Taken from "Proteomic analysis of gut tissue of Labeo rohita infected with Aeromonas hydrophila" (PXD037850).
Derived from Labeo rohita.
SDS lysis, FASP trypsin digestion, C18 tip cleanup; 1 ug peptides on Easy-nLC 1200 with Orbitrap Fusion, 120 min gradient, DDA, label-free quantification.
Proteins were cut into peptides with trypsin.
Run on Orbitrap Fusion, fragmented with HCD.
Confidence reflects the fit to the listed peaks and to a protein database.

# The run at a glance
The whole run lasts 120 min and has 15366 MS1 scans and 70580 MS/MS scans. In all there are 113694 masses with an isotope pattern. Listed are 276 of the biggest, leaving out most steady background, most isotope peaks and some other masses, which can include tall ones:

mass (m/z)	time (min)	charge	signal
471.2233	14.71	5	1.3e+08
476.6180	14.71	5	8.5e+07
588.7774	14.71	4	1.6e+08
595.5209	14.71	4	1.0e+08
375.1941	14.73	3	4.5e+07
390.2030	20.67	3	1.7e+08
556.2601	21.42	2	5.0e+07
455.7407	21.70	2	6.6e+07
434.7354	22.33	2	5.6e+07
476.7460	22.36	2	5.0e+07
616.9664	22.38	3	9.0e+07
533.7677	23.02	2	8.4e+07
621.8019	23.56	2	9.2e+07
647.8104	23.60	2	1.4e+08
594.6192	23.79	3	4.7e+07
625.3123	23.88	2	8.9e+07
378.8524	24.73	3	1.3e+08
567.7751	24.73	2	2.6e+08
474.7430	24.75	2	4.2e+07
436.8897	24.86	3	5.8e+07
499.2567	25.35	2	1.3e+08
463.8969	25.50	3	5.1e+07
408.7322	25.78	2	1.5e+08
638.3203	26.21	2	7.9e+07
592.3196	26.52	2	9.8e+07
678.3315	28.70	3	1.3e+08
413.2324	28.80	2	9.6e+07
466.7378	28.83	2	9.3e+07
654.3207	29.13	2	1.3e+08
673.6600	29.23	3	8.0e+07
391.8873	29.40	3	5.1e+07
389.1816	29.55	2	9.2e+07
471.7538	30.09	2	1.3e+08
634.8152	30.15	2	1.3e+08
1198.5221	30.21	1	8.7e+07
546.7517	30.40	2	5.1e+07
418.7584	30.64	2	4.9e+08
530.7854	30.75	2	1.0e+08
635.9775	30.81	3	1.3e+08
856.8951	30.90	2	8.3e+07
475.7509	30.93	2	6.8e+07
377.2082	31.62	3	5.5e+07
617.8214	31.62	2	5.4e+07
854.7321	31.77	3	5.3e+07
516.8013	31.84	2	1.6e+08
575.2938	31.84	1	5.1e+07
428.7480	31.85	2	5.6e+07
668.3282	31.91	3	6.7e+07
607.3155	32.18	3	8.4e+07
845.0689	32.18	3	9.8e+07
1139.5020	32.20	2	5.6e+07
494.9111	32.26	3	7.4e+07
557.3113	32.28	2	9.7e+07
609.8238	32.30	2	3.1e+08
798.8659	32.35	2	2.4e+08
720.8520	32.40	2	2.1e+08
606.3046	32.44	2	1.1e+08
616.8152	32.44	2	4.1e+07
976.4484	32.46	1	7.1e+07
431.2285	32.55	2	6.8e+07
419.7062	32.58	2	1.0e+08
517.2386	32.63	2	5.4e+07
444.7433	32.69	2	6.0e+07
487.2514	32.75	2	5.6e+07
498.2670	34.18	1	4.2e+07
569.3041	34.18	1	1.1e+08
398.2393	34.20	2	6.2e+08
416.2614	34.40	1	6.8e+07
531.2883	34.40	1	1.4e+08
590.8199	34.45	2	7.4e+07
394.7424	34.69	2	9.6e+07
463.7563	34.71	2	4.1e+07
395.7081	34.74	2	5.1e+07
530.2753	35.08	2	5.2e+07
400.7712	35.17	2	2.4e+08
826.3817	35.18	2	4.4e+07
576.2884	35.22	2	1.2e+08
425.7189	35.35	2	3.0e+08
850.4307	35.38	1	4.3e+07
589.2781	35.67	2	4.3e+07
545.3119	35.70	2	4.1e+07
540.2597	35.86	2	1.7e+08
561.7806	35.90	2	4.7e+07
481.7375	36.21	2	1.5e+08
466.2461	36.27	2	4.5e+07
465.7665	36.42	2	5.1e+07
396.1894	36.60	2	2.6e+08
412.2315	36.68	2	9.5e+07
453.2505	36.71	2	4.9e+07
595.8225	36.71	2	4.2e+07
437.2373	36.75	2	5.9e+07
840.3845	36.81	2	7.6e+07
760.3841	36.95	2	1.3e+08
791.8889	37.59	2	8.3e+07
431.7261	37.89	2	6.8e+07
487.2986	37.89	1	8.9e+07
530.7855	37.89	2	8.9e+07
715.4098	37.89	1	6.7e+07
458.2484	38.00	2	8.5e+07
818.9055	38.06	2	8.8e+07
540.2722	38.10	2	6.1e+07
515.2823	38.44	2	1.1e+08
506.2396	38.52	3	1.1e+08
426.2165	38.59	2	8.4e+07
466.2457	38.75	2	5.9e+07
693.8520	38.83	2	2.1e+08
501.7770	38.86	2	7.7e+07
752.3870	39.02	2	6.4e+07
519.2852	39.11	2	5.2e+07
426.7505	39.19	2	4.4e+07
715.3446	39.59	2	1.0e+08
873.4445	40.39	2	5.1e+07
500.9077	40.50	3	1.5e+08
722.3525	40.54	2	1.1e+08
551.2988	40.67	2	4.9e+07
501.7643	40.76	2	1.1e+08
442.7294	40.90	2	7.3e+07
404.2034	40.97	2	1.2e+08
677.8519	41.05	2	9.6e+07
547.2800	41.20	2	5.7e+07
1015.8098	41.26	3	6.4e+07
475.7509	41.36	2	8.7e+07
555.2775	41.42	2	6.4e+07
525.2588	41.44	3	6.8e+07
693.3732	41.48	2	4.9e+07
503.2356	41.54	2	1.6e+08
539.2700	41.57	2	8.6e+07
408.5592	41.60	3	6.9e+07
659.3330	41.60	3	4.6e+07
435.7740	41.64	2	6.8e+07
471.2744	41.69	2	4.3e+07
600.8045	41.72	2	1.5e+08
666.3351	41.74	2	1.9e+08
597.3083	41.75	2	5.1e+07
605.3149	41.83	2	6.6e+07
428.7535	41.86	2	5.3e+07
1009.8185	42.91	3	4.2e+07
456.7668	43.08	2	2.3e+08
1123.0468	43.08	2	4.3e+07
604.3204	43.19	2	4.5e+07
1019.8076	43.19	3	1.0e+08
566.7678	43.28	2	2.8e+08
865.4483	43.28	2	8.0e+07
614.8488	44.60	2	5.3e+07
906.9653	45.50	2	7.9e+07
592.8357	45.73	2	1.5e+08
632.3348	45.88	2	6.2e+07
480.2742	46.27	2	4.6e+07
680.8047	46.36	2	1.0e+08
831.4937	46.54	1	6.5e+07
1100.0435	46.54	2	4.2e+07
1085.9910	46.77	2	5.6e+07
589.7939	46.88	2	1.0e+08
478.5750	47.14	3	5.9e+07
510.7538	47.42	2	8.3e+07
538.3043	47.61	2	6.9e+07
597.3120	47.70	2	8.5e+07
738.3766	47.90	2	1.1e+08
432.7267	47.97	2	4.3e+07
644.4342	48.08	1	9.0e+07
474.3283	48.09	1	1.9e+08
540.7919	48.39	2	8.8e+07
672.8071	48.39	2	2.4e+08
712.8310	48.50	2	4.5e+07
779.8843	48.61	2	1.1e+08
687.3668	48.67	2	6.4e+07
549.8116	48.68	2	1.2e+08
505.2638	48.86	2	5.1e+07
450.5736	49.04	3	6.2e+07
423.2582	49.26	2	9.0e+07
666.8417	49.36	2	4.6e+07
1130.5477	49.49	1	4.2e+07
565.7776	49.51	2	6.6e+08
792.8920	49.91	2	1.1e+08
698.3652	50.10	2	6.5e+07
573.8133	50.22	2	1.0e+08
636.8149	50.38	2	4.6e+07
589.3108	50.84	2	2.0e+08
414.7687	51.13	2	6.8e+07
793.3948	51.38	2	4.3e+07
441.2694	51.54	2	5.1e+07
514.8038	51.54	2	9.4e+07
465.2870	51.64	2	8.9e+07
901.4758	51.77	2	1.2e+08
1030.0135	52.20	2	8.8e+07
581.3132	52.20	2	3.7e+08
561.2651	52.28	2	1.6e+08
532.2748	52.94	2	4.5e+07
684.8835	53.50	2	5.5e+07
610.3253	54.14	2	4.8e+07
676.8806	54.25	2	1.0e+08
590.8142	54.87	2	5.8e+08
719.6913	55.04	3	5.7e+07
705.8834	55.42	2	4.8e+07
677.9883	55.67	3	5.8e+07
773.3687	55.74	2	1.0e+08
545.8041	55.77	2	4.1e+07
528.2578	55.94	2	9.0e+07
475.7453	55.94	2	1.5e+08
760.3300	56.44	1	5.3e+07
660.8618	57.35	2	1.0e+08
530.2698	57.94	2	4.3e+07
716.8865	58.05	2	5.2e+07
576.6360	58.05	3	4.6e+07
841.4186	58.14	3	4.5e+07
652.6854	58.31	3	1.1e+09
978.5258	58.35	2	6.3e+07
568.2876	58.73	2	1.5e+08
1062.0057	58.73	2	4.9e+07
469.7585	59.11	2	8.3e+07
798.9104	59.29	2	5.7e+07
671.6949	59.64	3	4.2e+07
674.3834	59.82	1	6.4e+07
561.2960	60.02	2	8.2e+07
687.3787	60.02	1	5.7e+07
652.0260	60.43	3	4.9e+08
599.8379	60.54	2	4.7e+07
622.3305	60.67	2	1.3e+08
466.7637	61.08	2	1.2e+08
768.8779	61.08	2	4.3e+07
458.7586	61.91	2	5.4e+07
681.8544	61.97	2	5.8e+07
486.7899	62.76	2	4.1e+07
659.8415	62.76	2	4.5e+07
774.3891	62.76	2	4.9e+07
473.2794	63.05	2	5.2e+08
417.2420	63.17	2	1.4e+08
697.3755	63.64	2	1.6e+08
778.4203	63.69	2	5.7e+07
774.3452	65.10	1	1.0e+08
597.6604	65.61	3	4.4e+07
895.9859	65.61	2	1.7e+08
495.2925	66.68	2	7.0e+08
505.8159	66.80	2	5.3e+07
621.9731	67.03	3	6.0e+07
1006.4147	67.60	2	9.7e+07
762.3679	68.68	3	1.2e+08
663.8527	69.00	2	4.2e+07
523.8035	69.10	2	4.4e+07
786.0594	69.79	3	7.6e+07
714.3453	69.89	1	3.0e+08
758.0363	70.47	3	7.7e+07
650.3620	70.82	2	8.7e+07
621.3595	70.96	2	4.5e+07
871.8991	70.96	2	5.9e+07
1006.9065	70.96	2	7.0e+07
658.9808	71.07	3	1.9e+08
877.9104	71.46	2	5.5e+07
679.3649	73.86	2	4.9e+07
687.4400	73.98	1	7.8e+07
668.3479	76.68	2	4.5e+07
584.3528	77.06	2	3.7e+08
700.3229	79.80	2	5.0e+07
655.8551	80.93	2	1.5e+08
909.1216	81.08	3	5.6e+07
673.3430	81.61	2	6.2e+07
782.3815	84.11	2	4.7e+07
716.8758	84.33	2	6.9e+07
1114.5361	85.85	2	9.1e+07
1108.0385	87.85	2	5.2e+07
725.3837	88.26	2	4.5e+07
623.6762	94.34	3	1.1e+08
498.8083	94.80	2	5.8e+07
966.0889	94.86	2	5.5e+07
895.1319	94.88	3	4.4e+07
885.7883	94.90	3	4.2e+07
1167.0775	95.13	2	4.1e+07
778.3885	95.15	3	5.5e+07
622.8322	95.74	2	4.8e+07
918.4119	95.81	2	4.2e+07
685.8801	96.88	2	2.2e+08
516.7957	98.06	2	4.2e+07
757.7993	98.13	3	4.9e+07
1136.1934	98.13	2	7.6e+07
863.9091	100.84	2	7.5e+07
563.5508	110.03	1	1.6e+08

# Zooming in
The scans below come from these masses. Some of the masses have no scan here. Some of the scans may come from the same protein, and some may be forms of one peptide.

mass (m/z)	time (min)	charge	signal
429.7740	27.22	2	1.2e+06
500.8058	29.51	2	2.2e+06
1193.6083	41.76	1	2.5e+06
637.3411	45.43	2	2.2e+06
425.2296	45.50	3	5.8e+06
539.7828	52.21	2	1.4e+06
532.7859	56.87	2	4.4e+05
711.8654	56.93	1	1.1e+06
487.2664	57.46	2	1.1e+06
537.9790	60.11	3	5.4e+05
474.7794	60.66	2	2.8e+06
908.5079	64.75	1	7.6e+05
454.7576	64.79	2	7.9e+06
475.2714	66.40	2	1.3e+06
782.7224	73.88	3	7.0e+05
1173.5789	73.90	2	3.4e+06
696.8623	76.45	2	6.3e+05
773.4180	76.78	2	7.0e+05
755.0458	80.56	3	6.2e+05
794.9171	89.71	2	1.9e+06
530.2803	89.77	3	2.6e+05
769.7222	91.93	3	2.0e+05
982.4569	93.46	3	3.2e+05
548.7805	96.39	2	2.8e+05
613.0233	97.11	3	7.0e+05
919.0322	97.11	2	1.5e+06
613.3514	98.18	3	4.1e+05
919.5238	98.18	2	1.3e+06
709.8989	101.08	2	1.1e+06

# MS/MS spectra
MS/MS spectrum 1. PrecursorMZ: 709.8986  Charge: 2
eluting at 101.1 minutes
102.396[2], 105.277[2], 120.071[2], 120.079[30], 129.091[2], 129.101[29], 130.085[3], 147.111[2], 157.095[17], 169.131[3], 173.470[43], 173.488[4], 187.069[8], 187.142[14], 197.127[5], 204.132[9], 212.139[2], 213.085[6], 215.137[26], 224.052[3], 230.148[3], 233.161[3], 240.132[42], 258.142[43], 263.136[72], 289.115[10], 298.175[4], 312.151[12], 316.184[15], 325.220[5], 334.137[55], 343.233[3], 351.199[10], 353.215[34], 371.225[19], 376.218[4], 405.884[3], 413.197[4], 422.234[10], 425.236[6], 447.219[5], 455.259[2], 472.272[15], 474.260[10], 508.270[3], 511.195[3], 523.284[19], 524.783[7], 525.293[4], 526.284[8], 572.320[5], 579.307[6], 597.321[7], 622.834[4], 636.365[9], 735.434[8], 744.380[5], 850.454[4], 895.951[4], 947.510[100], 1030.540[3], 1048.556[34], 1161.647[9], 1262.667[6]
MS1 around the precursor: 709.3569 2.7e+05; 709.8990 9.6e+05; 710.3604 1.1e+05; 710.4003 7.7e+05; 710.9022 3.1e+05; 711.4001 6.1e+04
Likeliest peptide: [+43.0058]-LTLTPDVITAFGK
P(correct): 0.90
Source protein: ATP synthase peripheral stalk subunit OSCP, mitochondrial (ROHU_018661, A0A498NAQ8)
Identified fragments: 947.510 [y9], 258.142 [b2], 240.132 [b2-H2O], 353.215 [b3-H2O], 1048.556 [y10], 120.079 [imm(F)], 129.101 [a1], 215.137 [int. TL], 371.225 [b3], 523.284 [y5], 157.095 [b1], 472.272 [b4], 316.184 [int. TLT], 187.142 [int. TL-CO], 312.151 [int. PDV], 351.199 [y3], 474.260 [y9(2+)], 422.234 [y4], 204.132 [y2], 636.365 [y6], 1161.647 [y11], 526.284 [int. PDVIT], 735.434 [y7], 597.321 [int. PDVITA], 524.783 [y10(2+)], 425.236 [int. PDVI], 213.085 [int. PD], 572.320 [y11-H2O(2+)], 197.127 [int. TL-H2O], 413.197 [int. TPDV], 298.175 [int. TLT-H2O], 850.454 [y8], 1030.540 [y10-H2O], 343.233 [a3], 230.148 [a2], 130.085 [y1-NH3], 147.111 [y1]

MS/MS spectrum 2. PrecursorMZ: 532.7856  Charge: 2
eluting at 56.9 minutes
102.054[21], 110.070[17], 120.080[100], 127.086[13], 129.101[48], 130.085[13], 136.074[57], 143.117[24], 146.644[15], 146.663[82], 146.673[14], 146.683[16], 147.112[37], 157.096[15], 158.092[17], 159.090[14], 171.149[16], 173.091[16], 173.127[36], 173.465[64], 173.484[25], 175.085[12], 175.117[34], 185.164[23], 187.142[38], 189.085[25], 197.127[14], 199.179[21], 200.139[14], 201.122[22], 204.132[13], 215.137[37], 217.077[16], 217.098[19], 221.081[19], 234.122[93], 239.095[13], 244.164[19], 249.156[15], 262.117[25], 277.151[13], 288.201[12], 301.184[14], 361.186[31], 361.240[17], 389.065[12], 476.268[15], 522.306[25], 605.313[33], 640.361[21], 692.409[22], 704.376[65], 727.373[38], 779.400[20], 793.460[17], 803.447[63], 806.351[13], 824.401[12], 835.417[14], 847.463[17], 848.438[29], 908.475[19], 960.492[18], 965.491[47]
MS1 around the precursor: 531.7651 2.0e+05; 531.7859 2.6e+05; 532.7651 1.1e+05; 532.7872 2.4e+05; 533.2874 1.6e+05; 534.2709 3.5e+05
Likeliest peptide: NFVVEDTLK
P(correct): 0.99
Source protein: Motile sperm domain-containing protein 2 (H4Q32_008639, A0ABQ8MGG6)
Identified fragments: 120.080 [imm(F)], 234.122 [a2], 704.376 [y6], 803.447 [y7], 129.101 [y1-H2O], 147.112 [y1], 605.313 [y5], 361.186 [b3], 262.117 [b2], 102.054 [imm(E)], 361.240 [y3], 476.268 [y4], 130.085 [y1-NH3]

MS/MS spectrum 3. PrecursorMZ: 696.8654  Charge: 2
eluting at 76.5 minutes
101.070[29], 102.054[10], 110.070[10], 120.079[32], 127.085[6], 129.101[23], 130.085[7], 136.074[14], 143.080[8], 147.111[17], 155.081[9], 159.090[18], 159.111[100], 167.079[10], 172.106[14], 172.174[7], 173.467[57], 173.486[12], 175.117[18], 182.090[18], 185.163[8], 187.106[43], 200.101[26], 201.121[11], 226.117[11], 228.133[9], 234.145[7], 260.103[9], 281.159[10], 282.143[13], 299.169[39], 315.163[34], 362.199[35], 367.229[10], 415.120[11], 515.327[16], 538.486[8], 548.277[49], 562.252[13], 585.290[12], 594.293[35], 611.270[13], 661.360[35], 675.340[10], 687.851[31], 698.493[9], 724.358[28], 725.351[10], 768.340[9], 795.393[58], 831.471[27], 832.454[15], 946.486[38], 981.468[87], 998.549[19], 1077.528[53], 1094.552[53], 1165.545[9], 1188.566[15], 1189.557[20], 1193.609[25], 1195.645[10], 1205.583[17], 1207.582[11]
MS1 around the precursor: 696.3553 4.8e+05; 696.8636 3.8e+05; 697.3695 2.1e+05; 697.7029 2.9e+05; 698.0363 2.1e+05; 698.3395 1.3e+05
Likeliest peptide: QAVIWALESGYR
P(correct): 0.99
Source protein: alcohol dehydrogenase (NADP(+)) (H4Q32_012180, A0ABQ8MP39)
Identified fragments: 981.468 [y8], 795.393 [y7], 1094.552 [y9], 1077.528 [y9-NH3], 299.169 [b3], 687.851 [precursor-H2O(2+)], 101.070 [a1], 724.358 [y6], 200.101 [b2], 1193.609 [y10], 182.090 [b2-H2O], 175.117 [y1], 159.090 [imm(W)], 172.106 [a2], 136.074 [imm(Y)], 611.270 [y5], 282.143 [b3-NH3], 102.054 [imm(E)], 281.159 [b3-H2O]
Another precursor seems to contribute: SVQMDGLLWGASK [z=2] - 147.111 [y1], 187.106 [b2], 234.145 [y2], 315.163 [b3], 362.199 [y4], 548.277 [y5], 661.360 [y6], 946.486 [y9], 1205.583 [y11]

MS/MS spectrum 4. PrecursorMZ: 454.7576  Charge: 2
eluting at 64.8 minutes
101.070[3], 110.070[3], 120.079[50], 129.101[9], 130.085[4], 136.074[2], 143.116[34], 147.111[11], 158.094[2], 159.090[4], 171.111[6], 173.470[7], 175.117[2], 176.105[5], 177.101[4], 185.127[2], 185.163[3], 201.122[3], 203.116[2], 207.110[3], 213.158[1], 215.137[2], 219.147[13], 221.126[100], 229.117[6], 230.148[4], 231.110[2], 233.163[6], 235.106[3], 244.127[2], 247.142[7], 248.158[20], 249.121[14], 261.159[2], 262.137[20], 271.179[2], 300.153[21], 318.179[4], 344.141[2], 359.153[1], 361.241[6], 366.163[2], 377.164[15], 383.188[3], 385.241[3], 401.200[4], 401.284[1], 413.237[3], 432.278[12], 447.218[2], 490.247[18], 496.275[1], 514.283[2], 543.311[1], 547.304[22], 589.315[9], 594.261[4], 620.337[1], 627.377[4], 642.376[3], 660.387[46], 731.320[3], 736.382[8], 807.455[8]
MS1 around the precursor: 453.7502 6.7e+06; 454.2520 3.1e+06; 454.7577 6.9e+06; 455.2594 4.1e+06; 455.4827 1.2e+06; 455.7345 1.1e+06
Likeliest peptide: TFIDALTK
P(correct): 0.99
Source protein: ATP synthase peripheral stalk subunit OSCP, mitochondrial (ROHU_018661, A0A498NAQ8)
Identified fragments: 221.126 [a2], 120.079 [imm(F)], 660.387 [y6], 547.304 [y5], 300.153 [int. IDA], 248.158 [y2], 249.121 [b2], 432.278 [y4], 147.111 [y1], 129.101 [y1-H2O], 807.455 [y7], 229.117 [int. ID], 361.241 [y3], 233.163 [int. FI-CO], 401.200 [int. DALT], 130.085 [y1-NH3], 230.148 [y2-H2O], 201.122 [int. ID-CO], 413.237 [int. IDAL], 642.376 [y6-H2O], 447.218 [int. FIDA], 215.137 [int. LT], 185.127 [int. AL], 231.110 [b2-H2O], 261.159 [int. FI]
Another precursor seems to contribute: GLFVIDDK [z=2] - 171.111 [b2], 262.137 [y2], 318.179 [b3], 377.164 [y3], 490.247 [y4], 589.315 [y5], 736.382 [y6]

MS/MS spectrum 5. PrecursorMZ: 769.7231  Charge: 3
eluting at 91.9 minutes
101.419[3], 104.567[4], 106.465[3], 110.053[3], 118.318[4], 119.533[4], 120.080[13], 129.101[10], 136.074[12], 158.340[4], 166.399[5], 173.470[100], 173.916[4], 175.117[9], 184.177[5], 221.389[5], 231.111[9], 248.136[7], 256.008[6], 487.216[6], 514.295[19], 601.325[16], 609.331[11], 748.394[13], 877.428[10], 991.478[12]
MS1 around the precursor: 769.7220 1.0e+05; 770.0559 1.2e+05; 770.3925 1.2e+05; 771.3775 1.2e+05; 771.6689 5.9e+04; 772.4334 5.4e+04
Likeliest peptide: QFLDLLKEDDVNEFSPELR
P(correct): 0.90
Source protein: NACHT, LRR and PYD domains-containing protein 1b allele 1 (H4Q32_008508, A0ABQ8MF93)
Identified fragments: 514.295 [y4], 601.325 [y5], 748.394 [y6], 120.080 [imm(F)], 991.478 [y8], 877.428 [y7], 175.117 [y1], 248.136 [a2], 487.216 [b4-NH3]

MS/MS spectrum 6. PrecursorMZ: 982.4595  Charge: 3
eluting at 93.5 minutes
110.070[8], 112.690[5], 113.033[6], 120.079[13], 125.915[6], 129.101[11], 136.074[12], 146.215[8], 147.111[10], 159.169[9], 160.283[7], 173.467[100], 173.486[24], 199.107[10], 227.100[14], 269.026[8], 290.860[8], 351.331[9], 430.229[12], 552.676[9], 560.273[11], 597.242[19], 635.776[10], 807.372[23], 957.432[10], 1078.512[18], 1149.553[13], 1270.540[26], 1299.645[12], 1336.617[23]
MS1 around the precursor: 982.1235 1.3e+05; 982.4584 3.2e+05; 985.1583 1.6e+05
Likeliest peptide: HIDC[+57.0215]APIYGNEPEIGEAFQELMGPEK via the M+1 peak
P(correct): 0.90
Source protein: alcohol dehydrogenase (NADP(+)) (H4Q32_012180, A0ABQ8MP39)
Identified fragments: 1270.540 [b11], 807.372 [b7], 597.242 [b5], 1078.512 [y9], 120.079 [imm(F)], 1149.553 [y10], 430.229 [y4], 136.074 [imm(Y)], 129.101 [y1-H2O], 635.776 [b11(2+)], 147.111 [y1], 110.070 [imm(H)]

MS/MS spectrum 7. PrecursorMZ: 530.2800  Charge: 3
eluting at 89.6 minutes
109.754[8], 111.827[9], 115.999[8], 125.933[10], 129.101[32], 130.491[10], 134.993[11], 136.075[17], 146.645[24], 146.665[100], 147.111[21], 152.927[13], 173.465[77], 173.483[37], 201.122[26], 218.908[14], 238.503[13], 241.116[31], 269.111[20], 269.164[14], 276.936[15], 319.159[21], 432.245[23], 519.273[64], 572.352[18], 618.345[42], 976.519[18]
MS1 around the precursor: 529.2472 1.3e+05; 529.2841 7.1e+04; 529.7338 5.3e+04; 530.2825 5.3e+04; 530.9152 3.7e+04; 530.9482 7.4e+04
Likeliest peptide: SDPSILGGMIVSIGDK
P(correct): 0.90
Source protein: ATP synthase peripheral stalk subunit OSCP, mitochondrial (ROHU_018661, A0A498NAQ8)
Identified fragments: 519.273 [y5], 618.345 [y6], 129.101 [y1-H2O], 432.245 [y4], 319.159 [y3], 147.111 [y1], 976.519 [y10]

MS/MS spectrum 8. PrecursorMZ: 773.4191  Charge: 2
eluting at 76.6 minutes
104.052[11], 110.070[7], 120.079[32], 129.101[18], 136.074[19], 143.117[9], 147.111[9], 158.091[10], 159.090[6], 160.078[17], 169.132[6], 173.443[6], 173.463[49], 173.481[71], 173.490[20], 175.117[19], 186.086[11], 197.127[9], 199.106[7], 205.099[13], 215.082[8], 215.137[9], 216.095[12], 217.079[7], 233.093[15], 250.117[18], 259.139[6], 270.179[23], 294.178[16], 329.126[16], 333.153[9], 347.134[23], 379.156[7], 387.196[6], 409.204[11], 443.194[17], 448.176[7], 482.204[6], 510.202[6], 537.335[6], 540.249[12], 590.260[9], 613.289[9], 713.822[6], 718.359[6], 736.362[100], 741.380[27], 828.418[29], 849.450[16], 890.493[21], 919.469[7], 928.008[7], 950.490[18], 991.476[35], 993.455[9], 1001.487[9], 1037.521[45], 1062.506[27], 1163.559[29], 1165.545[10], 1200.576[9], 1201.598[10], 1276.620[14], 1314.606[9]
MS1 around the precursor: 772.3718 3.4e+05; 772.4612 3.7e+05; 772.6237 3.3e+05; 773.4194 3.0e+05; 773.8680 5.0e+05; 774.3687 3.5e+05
Likeliest peptide: GLVLTAYSPLGSPDR
P(correct): 0.99
Source protein: alcohol dehydrogenase (NADP(+)) (H4Q32_012180, A0ABQ8MP39)
Identified fragments: 991.476 [y9], 1163.559 [y11], 828.418 [y8], 741.380 [y7], 1062.506 [y10], 270.179 [b3], 175.117 [y1], 136.074 [imm(Y)], 158.091 [y1-NH3], 143.117 [a2], 387.196 [y3], 537.335 [b6-H2O]
Another precursor seems to contribute: MTNYSTIPVMDFK [z=2] - 147.111 [y1], 233.093 [b2], 294.178 [y2], 347.134 [b3], 409.204 [y3], 736.362 [y6], 849.450 [y7], 950.490 [y8], 1037.521 [y9]

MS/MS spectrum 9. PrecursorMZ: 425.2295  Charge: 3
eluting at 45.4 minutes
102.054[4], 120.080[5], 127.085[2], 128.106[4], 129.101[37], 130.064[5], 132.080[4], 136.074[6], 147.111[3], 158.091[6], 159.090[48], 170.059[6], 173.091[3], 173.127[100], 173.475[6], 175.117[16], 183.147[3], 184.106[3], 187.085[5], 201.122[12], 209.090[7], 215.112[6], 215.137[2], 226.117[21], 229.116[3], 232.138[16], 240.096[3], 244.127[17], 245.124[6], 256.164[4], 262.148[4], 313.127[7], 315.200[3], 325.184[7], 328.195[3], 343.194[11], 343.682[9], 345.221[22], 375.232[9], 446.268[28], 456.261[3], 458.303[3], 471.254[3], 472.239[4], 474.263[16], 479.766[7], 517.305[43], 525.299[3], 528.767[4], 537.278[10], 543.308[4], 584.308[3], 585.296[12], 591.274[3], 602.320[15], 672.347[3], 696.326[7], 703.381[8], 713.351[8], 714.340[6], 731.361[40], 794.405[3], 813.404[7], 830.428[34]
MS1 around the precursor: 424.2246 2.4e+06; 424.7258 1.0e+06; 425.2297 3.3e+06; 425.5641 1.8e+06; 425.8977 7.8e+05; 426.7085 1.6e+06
Likeliest peptide: SLDKVEQELGR
P(correct): 0.99
Source protein: ATP synthase peripheral stalk subunit OSCP, mitochondrial (ROHU_018661, A0A498NAQ8)
Identified fragments: 173.127 [a2], 731.361 [y6], 830.428 [y7], 345.221 [y3], 244.127 [int. DK], 474.263 [y4], 232.138 [y2], 175.117 [y1], 602.320 [y5], 585.296 [y5-NH3], 201.122 [b2], 343.194 [int. DKV], 537.278 [y9(2+)], 713.351 [y6-H2O], 479.766 [y8(2+)], 813.404 [y7-NH3], 714.340 [y6-NH3], 158.091 [y1-NH3], 215.112 [y2-NH3], 102.054 [imm(E)], 528.767 [y9-NH3(2+)], 543.308 [b5], 472.239 [int. DKVE], 584.308 [y5-H2O], 672.347 [b6], 471.254 [y8-NH3(2+)], 328.195 [y3-NH3], 525.299 [b5-H2O], 229.116 [int. LD]

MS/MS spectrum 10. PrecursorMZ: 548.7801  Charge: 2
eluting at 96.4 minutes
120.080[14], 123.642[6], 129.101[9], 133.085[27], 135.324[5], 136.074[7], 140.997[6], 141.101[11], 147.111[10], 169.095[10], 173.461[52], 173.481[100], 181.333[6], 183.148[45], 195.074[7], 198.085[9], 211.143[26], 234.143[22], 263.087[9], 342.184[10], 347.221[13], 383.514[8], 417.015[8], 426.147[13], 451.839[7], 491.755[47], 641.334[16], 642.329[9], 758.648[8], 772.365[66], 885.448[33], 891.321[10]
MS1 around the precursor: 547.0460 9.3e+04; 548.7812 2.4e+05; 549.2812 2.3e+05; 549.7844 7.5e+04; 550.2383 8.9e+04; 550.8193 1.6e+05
Likeliest peptide: unknown

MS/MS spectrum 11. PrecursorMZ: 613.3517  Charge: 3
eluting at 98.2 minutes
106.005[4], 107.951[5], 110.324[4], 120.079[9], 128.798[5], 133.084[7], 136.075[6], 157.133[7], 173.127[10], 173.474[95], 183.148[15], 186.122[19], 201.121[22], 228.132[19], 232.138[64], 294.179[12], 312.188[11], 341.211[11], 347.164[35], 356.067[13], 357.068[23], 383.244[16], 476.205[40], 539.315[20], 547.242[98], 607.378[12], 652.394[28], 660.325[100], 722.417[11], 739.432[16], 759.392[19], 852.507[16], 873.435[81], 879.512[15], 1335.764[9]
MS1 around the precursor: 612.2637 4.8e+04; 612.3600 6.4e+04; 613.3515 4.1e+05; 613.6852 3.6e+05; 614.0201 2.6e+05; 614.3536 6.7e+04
Likeliest peptide: LSPITINLINVLAEN[+0.9840]GR
P(correct): 0.99
Source protein: ATP synthase peripheral stalk subunit OSCP, mitochondrial (ROHU_018661, A0A498NAQ8)
Identified fragments: 660.325 [y6], 547.242 [y5], 873.435 [y8], 232.138 [y2], 476.205 [y4], 347.164 [y3], 652.394 [int. PITINL], 201.121 [b2], 539.315 [int. PITIN], 759.392 [y7], 228.132 [int. IN], 739.432 [b7], 852.507 [b8], 607.378 [b6-H2O], 294.179 [int. PIT-H2O], 312.188 [int. PIT], 173.127 [a2]

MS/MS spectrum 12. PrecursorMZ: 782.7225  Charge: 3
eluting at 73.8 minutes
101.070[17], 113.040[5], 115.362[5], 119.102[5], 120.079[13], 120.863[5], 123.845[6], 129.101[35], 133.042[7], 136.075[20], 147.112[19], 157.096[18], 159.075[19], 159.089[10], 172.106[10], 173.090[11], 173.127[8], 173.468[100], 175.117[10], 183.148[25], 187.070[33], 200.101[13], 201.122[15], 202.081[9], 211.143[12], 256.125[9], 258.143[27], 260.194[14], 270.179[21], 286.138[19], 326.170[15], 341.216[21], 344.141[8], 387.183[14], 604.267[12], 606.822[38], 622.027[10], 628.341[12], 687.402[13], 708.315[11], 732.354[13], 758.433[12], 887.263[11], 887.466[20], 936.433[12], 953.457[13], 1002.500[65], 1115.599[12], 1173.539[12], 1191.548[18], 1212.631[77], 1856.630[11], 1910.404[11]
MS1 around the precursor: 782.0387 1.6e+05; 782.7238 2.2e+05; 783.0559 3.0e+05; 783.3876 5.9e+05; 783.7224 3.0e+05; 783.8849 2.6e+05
Likeliest peptide: GEVTC[+57.0215]SVTTAQPLDEANLAELK
P(correct): 0.99
Source protein: ATP synthase peripheral stalk subunit OSCP, mitochondrial (ROHU_018661, A0A498NAQ8)
Identified fragments: 1212.631 [y11], 1002.500 [y9], 606.822 [y11(2+)], 129.101 [y1-H2O], 187.070 [b2], 258.143 [a3], 887.466 [y8], 147.112 [y1], 159.075 [a2], 286.138 [b3], 101.070 [imm(Q)], 326.170 [int. PLD], 387.183 [b4], 260.194 [y2], 687.402 [y6], 758.433 [y7], 133.042 [imm(C(cam))]

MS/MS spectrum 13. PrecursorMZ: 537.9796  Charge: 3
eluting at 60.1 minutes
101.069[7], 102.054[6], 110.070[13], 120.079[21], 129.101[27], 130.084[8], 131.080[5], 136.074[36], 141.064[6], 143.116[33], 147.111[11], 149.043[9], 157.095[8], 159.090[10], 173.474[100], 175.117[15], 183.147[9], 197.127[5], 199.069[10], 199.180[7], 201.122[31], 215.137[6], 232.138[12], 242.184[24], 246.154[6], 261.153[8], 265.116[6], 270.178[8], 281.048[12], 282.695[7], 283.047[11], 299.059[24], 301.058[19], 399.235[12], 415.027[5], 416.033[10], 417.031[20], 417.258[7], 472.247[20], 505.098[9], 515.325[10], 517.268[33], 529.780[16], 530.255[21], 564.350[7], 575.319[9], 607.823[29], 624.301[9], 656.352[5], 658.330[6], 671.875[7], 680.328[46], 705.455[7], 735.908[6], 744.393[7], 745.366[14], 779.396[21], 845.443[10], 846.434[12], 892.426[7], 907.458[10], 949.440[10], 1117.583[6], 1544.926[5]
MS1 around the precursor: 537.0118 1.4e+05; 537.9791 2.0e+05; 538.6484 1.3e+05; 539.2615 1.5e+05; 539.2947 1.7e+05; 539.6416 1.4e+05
Likeliest peptide: [+57.0215]-LVKPPIQVYGVEGR
P(correct): 0.70
Source protein: ATP synthase peripheral stalk subunit OSCP, mitochondrial (ROHU_018661, A0A498NAQ8), if the peptide is right
Identified fragments: 680.328 [y6], 136.074 [imm(Y)], 517.268 [y5], 143.116 [a1], 607.823 [y11(2+)], 242.184 [a2], 779.396 [y7], 175.117 [y1], 232.138 [y2], 907.458 [y8], 270.178 [b2], 417.258 [b7(2+)], 671.875 [y12(2+)], 101.069 [imm(Q)], 705.455 [b6], 102.054 [imm(E)], 1117.583 [y10]

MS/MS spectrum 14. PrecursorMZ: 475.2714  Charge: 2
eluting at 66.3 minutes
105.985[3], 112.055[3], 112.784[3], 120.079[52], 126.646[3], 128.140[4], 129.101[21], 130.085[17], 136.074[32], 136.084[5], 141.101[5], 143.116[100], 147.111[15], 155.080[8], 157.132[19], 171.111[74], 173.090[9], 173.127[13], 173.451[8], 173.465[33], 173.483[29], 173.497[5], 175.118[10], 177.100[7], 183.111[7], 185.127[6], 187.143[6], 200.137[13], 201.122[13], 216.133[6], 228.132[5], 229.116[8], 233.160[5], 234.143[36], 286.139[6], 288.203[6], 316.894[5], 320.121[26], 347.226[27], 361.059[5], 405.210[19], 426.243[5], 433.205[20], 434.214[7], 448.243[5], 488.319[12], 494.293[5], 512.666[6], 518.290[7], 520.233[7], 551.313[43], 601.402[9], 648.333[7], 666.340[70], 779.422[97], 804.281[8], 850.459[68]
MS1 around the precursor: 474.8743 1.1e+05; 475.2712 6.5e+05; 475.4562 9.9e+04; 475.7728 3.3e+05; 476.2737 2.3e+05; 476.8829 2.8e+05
Likeliest peptide: VALN[+0.9840]GFLSK
P(correct): 0.99
Source protein: ATP synthase peripheral stalk subunit OSCP, mitochondrial (ROHU_018661, A0A498NAQ8)
Identified fragments: 143.116 [a2], 779.422 [y7], 171.111 [b2], 666.340 [y6], 850.459 [y8], 120.079 [imm(F)], 551.313 [y5], 234.143 [y2], 347.226 [y3], 320.121 [int. N[+0.9840]GF], 129.101 [y1-H2O], 433.205 [int. LN[+0.9840]GF], 405.210 [int. GFLS], 157.132 [int. AL-CO], 130.085 [y1-NH3], 147.111 [y1], 173.127 [int. LS-CO], 201.122 [int. LS], 229.116 [int. LN[+0.9840]], 648.333 [y6-H2O], 183.111 [int. LS-H2O], 216.133 [y2-H2O], 185.127 [int. AL], 286.139 [int. LN[+0.9840]G], 494.293 [y4]

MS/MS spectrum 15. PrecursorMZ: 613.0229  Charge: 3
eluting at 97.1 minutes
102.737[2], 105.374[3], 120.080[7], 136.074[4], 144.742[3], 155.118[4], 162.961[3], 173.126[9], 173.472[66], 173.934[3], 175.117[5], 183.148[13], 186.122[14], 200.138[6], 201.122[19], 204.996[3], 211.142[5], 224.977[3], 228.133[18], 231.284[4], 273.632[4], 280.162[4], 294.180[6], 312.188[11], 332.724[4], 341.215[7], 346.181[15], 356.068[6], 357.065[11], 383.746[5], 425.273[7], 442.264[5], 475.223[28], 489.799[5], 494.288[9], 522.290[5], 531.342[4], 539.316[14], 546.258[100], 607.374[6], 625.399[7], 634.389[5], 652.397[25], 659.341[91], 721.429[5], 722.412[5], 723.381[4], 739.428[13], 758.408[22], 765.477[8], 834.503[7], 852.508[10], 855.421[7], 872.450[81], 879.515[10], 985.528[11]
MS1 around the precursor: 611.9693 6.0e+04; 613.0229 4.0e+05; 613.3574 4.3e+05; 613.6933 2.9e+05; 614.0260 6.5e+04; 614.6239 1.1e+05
Against scan 11, this peptide measures about 0.99 Da lighter. Recurring here: that scan's b2, b7 and b8. Moved by the same mass: that scan's y3 to 346.181, y4 to 475.223, y5 to 546.258, y6 to 659.341, y7 to 758.408.
Likeliest peptide: LSPITINLINVLAENGR
P(correct): 0.99
Source protein: ATP synthase peripheral stalk subunit OSCP, mitochondrial (ROHU_018661, A0A498NAQ8)
Identified fragments: 546.258 [y5], 659.341 [y6], 872.450 [y8], 475.223 [y4], 652.397 [int. PITINL], 758.408 [y7], 201.122 [b2], 228.133 [int. IN], 346.181 [y3], 539.316 [int. PITIN], 183.148 [int. PI-CO], 739.428 [b7], 985.528 [y9], 312.188 [int. PIT], 852.508 [b8], 173.126 [a2], 494.288 [b5-H2O], 341.215 [int. INL], 855.421 [y8-NH3], 834.503 [b8-H2O], 425.273 [int. PITI], 607.374 [b6-H2O], 200.138 [int. IN-CO], 294.180 [int. PIT-H2O], 175.117 [y1], 442.264 [int. ITIN], 211.142 [int. PI], 280.162 [b3-H2O], 273.632 [y5(2+)]

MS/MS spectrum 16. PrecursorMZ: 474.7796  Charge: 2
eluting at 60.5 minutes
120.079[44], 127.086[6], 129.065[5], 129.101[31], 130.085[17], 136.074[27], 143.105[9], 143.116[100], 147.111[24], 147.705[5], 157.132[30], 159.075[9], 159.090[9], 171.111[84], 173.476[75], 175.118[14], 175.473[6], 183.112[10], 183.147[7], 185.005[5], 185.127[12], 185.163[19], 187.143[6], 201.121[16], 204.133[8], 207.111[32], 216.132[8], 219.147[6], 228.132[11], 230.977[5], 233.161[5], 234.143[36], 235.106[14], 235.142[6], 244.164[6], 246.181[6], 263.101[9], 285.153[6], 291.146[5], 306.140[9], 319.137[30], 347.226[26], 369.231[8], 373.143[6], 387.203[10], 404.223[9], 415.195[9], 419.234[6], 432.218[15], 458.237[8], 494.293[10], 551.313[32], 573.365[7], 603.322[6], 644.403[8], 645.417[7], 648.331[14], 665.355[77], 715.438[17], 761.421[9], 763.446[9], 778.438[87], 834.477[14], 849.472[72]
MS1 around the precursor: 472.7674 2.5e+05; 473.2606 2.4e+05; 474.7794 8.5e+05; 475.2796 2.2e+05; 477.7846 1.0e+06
Relative to scan 14, the neutral mass is about 0.98 Da lighter. Recurring here: that scan's b2, y1, y2, y3, y4 and y5. Shifted by that mass: that scan's y6 to 665.355, y7 to 778.438, y8 to 849.472.
Likeliest peptide: VALNGFLSK
P(correct): 0.99
Source protein: ATP synthase peripheral stalk subunit OSCP, mitochondrial (ROHU_018661, A0A498NAQ8)
Identified fragments: 143.116 [a2], 778.438 [y7], 171.111 [b2], 665.355 [y6], 849.472 [y8], 120.079 [imm(F)], 234.143 [y2], 551.313 [y5], 129.101 [y1-H2O], 319.137 [int. NGF], 157.132 [int. AL-CO], 347.226 [y3], 147.111 [y1], 130.085 [y1-NH3], 201.121 [int. LS], 432.218 [int. LNGF], 648.331 [y6-NH3], 185.127 [int. AL], 228.132 [int. LN], 494.293 [y4], 183.112 [int. LS-H2O], 216.132 [y2-H2O], 285.153 [int. LNG]

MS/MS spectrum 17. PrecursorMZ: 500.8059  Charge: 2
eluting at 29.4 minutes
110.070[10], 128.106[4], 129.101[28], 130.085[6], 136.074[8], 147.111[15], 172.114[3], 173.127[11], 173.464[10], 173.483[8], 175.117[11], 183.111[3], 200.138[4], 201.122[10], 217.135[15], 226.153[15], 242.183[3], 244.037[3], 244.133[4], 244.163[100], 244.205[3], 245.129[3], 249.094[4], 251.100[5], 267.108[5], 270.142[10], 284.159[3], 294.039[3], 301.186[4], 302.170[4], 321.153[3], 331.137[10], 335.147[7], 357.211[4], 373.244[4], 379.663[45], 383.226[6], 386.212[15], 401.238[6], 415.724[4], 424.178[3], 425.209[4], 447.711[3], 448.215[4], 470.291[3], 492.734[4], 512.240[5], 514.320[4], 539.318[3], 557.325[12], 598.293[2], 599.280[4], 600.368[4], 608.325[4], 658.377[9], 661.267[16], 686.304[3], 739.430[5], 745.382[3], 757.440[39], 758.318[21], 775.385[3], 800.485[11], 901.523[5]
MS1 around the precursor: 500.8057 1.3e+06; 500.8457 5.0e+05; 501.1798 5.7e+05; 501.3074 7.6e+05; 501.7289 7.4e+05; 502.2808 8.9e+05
Likeliest peptide: VTSLIKDPK
P(correct): 0.99
Source protein: ATP synthase peripheral stalk subunit OSCP, mitochondrial (ROHU_018661, A0A498NAQ8)
Identified fragments: 244.163 [y2], 757.440 [b7], 129.101 [y1-H2O], 147.111 [y1], 226.153 [y2-H2O], 800.485 [y7], 173.127 [a2], 201.122 [b2], 270.142 [b3-H2O], 401.238 [b4], 130.085 [y1-NH3], 383.226 [b4-H2O], 901.523 [y8], 739.430 [b7-H2O], 357.211 [int. IKD], 514.320 [b5], 373.244 [a4], 302.170 [int. TSL], 600.368 [y5], 470.291 [int. LIKD], 284.159 [int. TSL-H2O], 183.111 [b2-H2O]

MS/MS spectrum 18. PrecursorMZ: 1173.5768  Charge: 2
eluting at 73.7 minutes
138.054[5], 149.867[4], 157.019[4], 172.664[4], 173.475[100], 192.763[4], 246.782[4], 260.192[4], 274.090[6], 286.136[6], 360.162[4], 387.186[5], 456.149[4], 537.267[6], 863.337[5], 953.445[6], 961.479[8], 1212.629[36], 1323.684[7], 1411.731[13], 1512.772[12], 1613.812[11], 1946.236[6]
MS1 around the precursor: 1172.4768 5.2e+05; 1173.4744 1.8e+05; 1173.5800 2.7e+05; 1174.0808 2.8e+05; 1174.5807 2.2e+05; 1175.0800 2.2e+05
Same neutral mass as scan 12, at another charge and at about the same time. Recurring here: scan 12's b3, b4, y2 and y11.
Likeliest peptide: GEVTC[+57.0215]SVTTAQPLDEANLAELK
P(correct): 0.90
Source protein: ATP synthase peripheral stalk subunit OSCP, mitochondrial (ROHU_018661, A0A498NAQ8)
Identified fragments: 1212.629 [y11], 1411.731 [y13], 1512.772 [y14], 1613.812 [y15], 1323.684 [y12-NH3], 286.136 [b3], 387.186 [b4], 260.192 [y2]

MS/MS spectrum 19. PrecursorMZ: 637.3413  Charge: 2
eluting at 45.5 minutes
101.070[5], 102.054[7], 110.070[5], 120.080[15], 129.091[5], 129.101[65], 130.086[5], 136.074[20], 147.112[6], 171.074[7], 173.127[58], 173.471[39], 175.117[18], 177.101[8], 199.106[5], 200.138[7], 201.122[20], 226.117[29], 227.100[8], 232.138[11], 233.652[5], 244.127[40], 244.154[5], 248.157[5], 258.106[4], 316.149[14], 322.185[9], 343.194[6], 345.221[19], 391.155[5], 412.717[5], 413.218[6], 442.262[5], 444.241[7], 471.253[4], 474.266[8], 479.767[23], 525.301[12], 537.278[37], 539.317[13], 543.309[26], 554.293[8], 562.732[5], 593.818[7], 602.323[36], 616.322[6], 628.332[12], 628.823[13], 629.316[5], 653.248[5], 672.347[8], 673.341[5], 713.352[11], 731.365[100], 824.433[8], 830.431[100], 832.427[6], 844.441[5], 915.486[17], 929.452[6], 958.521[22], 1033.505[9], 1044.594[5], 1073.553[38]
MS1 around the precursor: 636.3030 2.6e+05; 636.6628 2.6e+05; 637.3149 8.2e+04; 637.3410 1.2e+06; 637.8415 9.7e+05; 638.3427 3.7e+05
The same neutral mass as scan 9, in a different charge state and at about the same time. The peaks in common include that scan's y2, y3, y4, y5, y6, y7, y8(2+) and y9(2+).
Likeliest peptide: SLDKVEQELGR
P(correct): 0.99
Source protein: ATP synthase peripheral stalk subunit OSCP, mitochondrial (ROHU_018661, A0A498NAQ8)
Identified fragments: 830.431 [y7], 731.365 [y6], 173.127 [a2], 244.127 [int. DK], 1073.553 [y9], 537.278 [y9(2+)], 602.323 [y5], 543.309 [b5], 479.767 [y8(2+)], 958.521 [y8], 201.122 [b2], 345.221 [y3], 175.117 [y1], 316.149 [b3], 628.823 [precursor-NH3(2+)], 628.332 [precursor-H2O(2+)], 525.301 [b5-H2O], 232.138 [y2], 713.352 [y6-H2O], 672.347 [b6], 474.266 [y4], 444.241 [b4], 102.054 [imm(E)], 593.818 [y10(2+)], 929.452 [b8], 343.194 [int. DKV], 101.070 [imm(Q)], 258.106 [int. EQ], 471.253 [y8-NH3(2+)]

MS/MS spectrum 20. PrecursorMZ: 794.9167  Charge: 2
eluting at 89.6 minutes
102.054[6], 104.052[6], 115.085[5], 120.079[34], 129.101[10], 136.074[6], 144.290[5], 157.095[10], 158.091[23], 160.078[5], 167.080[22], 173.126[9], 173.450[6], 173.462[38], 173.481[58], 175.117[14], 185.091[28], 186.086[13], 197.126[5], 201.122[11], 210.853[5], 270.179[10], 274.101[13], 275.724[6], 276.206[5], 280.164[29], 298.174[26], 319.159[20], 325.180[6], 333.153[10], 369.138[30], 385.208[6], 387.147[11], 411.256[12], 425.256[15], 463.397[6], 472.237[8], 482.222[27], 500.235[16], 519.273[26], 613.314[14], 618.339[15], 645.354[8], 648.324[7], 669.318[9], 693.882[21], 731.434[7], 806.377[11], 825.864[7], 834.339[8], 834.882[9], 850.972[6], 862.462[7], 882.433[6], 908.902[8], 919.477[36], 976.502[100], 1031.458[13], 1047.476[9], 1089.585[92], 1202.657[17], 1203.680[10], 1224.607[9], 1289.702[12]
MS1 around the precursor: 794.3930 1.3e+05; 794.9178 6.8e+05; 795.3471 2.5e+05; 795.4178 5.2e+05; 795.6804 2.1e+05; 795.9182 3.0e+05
Same neutral mass as scan 7, at another charge and at about the same time. The peaks in common include scan 7's y3, y5, y6 and y10.
Likeliest peptide: SDPSILGGMIVSIGDK
P(correct): 0.99
Source protein: ATP synthase peripheral stalk subunit OSCP, mitochondrial (ROHU_018661, A0A498NAQ8)
Identified fragments: 976.502 [y10], 1089.585 [y11], 919.477 [y9], 369.138 [b4-H2O], 280.164 [int. PSI-H2O], 185.091 [int. PS], 482.222 [b5-H2O], 519.273 [y5], 298.174 [int. PSI], 167.080 [int. PS-H2O], 693.882 [y14(2+)], 319.159 [y3], 500.235 [b5], 618.339 [y6], 613.314 [b6], 1289.702 [y13], 411.256 [int. PSIL], 201.122 [int. SI], 387.147 [b4], 129.101 [y1-H2O], 157.095 [int. PS-CO], 173.126 [int. SI-CO], 645.354 [y13(2+)], 472.237 [a5], 862.462 [y8], 104.052 [imm(M)]

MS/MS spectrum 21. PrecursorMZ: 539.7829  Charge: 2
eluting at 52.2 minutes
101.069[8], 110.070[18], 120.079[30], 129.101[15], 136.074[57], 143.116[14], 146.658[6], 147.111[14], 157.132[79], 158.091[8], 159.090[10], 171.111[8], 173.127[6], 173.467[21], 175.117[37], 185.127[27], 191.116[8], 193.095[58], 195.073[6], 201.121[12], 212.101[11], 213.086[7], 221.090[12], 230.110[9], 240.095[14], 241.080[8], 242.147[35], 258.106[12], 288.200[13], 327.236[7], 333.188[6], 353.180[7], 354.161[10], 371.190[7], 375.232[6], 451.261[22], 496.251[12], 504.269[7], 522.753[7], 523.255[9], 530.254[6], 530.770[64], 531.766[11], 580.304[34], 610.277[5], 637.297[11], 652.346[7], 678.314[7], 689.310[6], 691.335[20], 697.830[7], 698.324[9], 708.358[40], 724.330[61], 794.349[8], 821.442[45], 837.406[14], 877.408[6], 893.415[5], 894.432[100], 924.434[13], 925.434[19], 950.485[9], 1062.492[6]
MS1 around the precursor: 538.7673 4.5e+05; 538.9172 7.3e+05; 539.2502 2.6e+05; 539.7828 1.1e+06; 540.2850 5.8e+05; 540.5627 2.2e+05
Likeliest peptide: AIGLSNFNSR
P(correct): 0.90
Source protein: alcohol dehydrogenase (NADP(+)) (H4Q32_012180, A0ABQ8MP39)
Identified fragments: 894.432 [y8], 157.132 [a2], 530.770 [precursor-H2O(2+)], 724.330 [y6], 175.117 [y1], 242.147 [b3], 120.079 [imm(F)], 185.127 [b2], 837.406 [y7], 637.297 [y5], 523.255 [y4], 158.091 [y1-NH3], 877.408 [y8-NH3]
Another precursor seems to contribute: QELQEYLR [z=2] - 258.106 [b2], 288.200 [y2], 371.190 [b3], 451.261 [y3], 580.304 [y4], 708.358 [y5], 821.442 [y6], 950.485 [y7]

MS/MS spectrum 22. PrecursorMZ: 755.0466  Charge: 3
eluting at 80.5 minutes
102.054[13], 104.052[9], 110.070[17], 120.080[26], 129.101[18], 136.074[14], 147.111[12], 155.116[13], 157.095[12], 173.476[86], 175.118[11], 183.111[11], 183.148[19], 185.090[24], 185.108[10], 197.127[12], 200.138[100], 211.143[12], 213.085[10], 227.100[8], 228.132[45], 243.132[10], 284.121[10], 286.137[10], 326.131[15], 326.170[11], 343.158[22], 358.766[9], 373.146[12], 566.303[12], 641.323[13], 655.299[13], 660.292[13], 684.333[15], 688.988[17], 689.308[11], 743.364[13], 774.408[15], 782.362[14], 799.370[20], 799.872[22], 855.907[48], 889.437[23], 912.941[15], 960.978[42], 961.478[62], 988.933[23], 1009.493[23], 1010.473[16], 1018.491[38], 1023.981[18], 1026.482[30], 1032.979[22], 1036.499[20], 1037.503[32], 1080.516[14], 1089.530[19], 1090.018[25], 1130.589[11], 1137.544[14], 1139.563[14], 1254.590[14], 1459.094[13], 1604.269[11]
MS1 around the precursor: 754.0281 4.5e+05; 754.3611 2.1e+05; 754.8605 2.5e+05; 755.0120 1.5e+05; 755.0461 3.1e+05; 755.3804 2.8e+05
Likeliest peptide: NIDPIIDDLDLHDESVANVR
P(correct): 0.99
Source protein: NACHT, LRR and PYD domains-containing protein 1b allele 1 (H4Q32_008508, A0ABQ8MF93)
Identified fragments: 200.138 [a2], 961.478 [y17(2+) M+1], 855.907 [y15(2+)], 228.132 [b2], 960.978 [y17(2+)], 1018.491 [y18(2+)], 1026.482 [y9], 889.437 [y8], 1009.493 [y18-H2O(2+)], 343.158 [b3], 799.872 [y14(2+) M+1], 799.370 [y14(2+)], 1036.499 [b19-NH3(2+)], 110.070 [imm(H)], 774.408 [y7], 326.131 [b3-NH3], 684.333 [y12(2+)], 1139.563 [y10], 1254.590 [y11], 102.054 [imm(E)], 175.118 [y1], 326.170 [int. IDP]

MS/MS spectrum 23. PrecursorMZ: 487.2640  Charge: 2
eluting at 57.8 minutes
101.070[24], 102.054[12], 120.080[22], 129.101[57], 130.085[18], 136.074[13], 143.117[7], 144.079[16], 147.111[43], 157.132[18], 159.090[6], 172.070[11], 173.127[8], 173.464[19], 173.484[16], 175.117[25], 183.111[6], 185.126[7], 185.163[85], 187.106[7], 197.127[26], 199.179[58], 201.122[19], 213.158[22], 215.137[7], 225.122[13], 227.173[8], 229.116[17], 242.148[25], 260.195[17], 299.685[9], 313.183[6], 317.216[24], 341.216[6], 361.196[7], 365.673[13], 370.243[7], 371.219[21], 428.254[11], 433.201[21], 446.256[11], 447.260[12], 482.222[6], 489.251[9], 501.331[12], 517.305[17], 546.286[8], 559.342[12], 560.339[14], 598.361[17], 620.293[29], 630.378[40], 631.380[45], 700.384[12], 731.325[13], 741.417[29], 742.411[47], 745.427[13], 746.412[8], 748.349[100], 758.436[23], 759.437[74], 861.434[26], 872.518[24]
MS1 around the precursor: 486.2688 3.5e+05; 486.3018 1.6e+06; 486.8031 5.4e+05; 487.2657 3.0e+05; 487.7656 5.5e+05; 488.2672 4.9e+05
Likeliest peptide: DIVEAEGIK
P(correct): 0.90
Source protein: CCHC-type domain-containing protein (H4Q32_029988, A0ABQ8L807)
Identified fragments: 129.101 [y1-H2O], 147.111 [y1], 317.216 [y3], 201.122 [a2], 130.085 [y1-NH3], 260.195 [y2], 229.116 [b2], 102.054 [imm(E)], 446.256 [y4]

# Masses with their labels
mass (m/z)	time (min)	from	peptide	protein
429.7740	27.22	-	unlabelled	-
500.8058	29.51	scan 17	VTSLIKDPK	ATP synthase peripheral stalk subunit OSCP, mitochondrial (A0A498NAQ8)
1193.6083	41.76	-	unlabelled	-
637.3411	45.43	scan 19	SLDKVEQELGR	ATP synthase peripheral stalk subunit OSCP, mitochondrial (A0A498NAQ8)
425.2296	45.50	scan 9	SLDKVEQELGR	ATP synthase peripheral stalk subunit OSCP, mitochondrial (A0A498NAQ8)
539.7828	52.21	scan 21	AIGLSNFNSR	alcohol dehydrogenase (NADP(+)) (A0ABQ8MP39)
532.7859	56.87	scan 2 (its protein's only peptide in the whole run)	NFVVEDTLK	Motile sperm domain-containing protein 2 (A0ABQ8MGG6) (rests on one peptide)
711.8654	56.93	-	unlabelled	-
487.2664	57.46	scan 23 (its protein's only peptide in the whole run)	DIVEAEGIK	CCHC-type domain-containing protein (A0ABQ8L807) (rests on one peptide)
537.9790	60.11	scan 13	[+57.0215]-LVKPPIQVYGVEGR (uncertain)	ATP synthase peripheral stalk subunit OSCP, mitochondrial (A0A498NAQ8), if the peptide is right
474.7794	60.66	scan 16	VALNGFLSK	ATP synthase peripheral stalk subunit OSCP, mitochondrial (A0A498NAQ8)
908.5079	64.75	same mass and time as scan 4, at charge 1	TFIDALTK	ATP synthase peripheral stalk subunit OSCP, mitochondrial (A0A498NAQ8)
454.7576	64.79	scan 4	TFIDALTK	ATP synthase peripheral stalk subunit OSCP, mitochondrial (A0A498NAQ8)
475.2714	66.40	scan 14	VALN[+0.9840]GFLSK	ATP synthase peripheral stalk subunit OSCP, mitochondrial (A0A498NAQ8)
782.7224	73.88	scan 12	GEVTC[+57.0215]SVTTAQPLDEANLAELK	ATP synthase peripheral stalk subunit OSCP, mitochondrial (A0A498NAQ8)
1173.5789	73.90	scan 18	GEVTC[+57.0215]SVTTAQPLDEANLAELK	ATP synthase peripheral stalk subunit OSCP, mitochondrial (A0A498NAQ8)
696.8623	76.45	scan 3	QAVIWALESGYR	alcohol dehydrogenase (NADP(+)) (A0ABQ8MP39)
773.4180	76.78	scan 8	GLVLTAYSPLGSPDR	alcohol dehydrogenase (NADP(+)) (A0ABQ8MP39)
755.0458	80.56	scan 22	NIDPIIDDLDLHDESVANVR	NACHT, LRR and PYD domains-containing protein 1b allele 1 (A0ABQ8MF93)
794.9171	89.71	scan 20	SDPSILGGMIVSIGDK	ATP synthase peripheral stalk subunit OSCP, mitochondrial (A0A498NAQ8)
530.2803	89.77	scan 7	SDPSILGGMIVSIGDK	ATP synthase peripheral stalk subunit OSCP, mitochondrial (A0A498NAQ8)
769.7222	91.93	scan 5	QFLDLLKEDDVNEFSPELR	NACHT, LRR and PYD domains-containing protein 1b allele 1 (A0ABQ8MF93)
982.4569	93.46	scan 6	HIDC[+57.0215]APIYGNEPEIGEAFQELMGPEK via the M+1 peak	alcohol dehydrogenase (NADP(+)) (A0ABQ8MP39)
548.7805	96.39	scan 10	unlabelled	-
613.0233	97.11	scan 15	LSPITINLINVLAENGR	ATP synthase peripheral stalk subunit OSCP, mitochondrial (A0A498NAQ8)
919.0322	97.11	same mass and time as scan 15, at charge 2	LSPITINLINVLAENGR	ATP synthase peripheral stalk subunit OSCP, mitochondrial (A0A498NAQ8)
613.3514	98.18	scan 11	LSPITINLINVLAEN[+0.9840]GR	ATP synthase peripheral stalk subunit OSCP, mitochondrial (A0A498NAQ8)
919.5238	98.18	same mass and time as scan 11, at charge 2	LSPITINLINVLAEN[+0.9840]GR	ATP synthase peripheral stalk subunit OSCP, mitochondrial (A0A498NAQ8)
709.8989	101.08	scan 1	[+43.0058]-LTLTPDVITAFGK	ATP synthase peripheral stalk subunit OSCP, mitochondrial (A0A498NAQ8)

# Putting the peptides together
- Scans 1, 4, 7, 9, 11, 12, 14, 15, 16, 17, 18, 19 and 20: 8 peptides of ATP synthase peripheral stalk subunit OSCP, mitochondrial (ROHU_018661, A0A498NAQ8). These scans cover residues 51-70, 88-95, 98-127, 134-164 and 174-189 of its 209 residues. Scan 13 may belong here too.
- Scans 3, 6, 8 and 21: 4 peptides of alcohol dehydrogenase (NADP(+)) (H4Q32_012180, A0ABQ8MP39). These scans cover residues 415-452, 542-551 and 579-593 of its 700 residues.
- Scans 5 and 22: 2 peptides of NACHT, LRR and PYD domains-containing protein 1b allele 1 (H4Q32_008508, A0ABQ8MF93). These scans cover residues 327-345 and 466-485 of its 528 residues.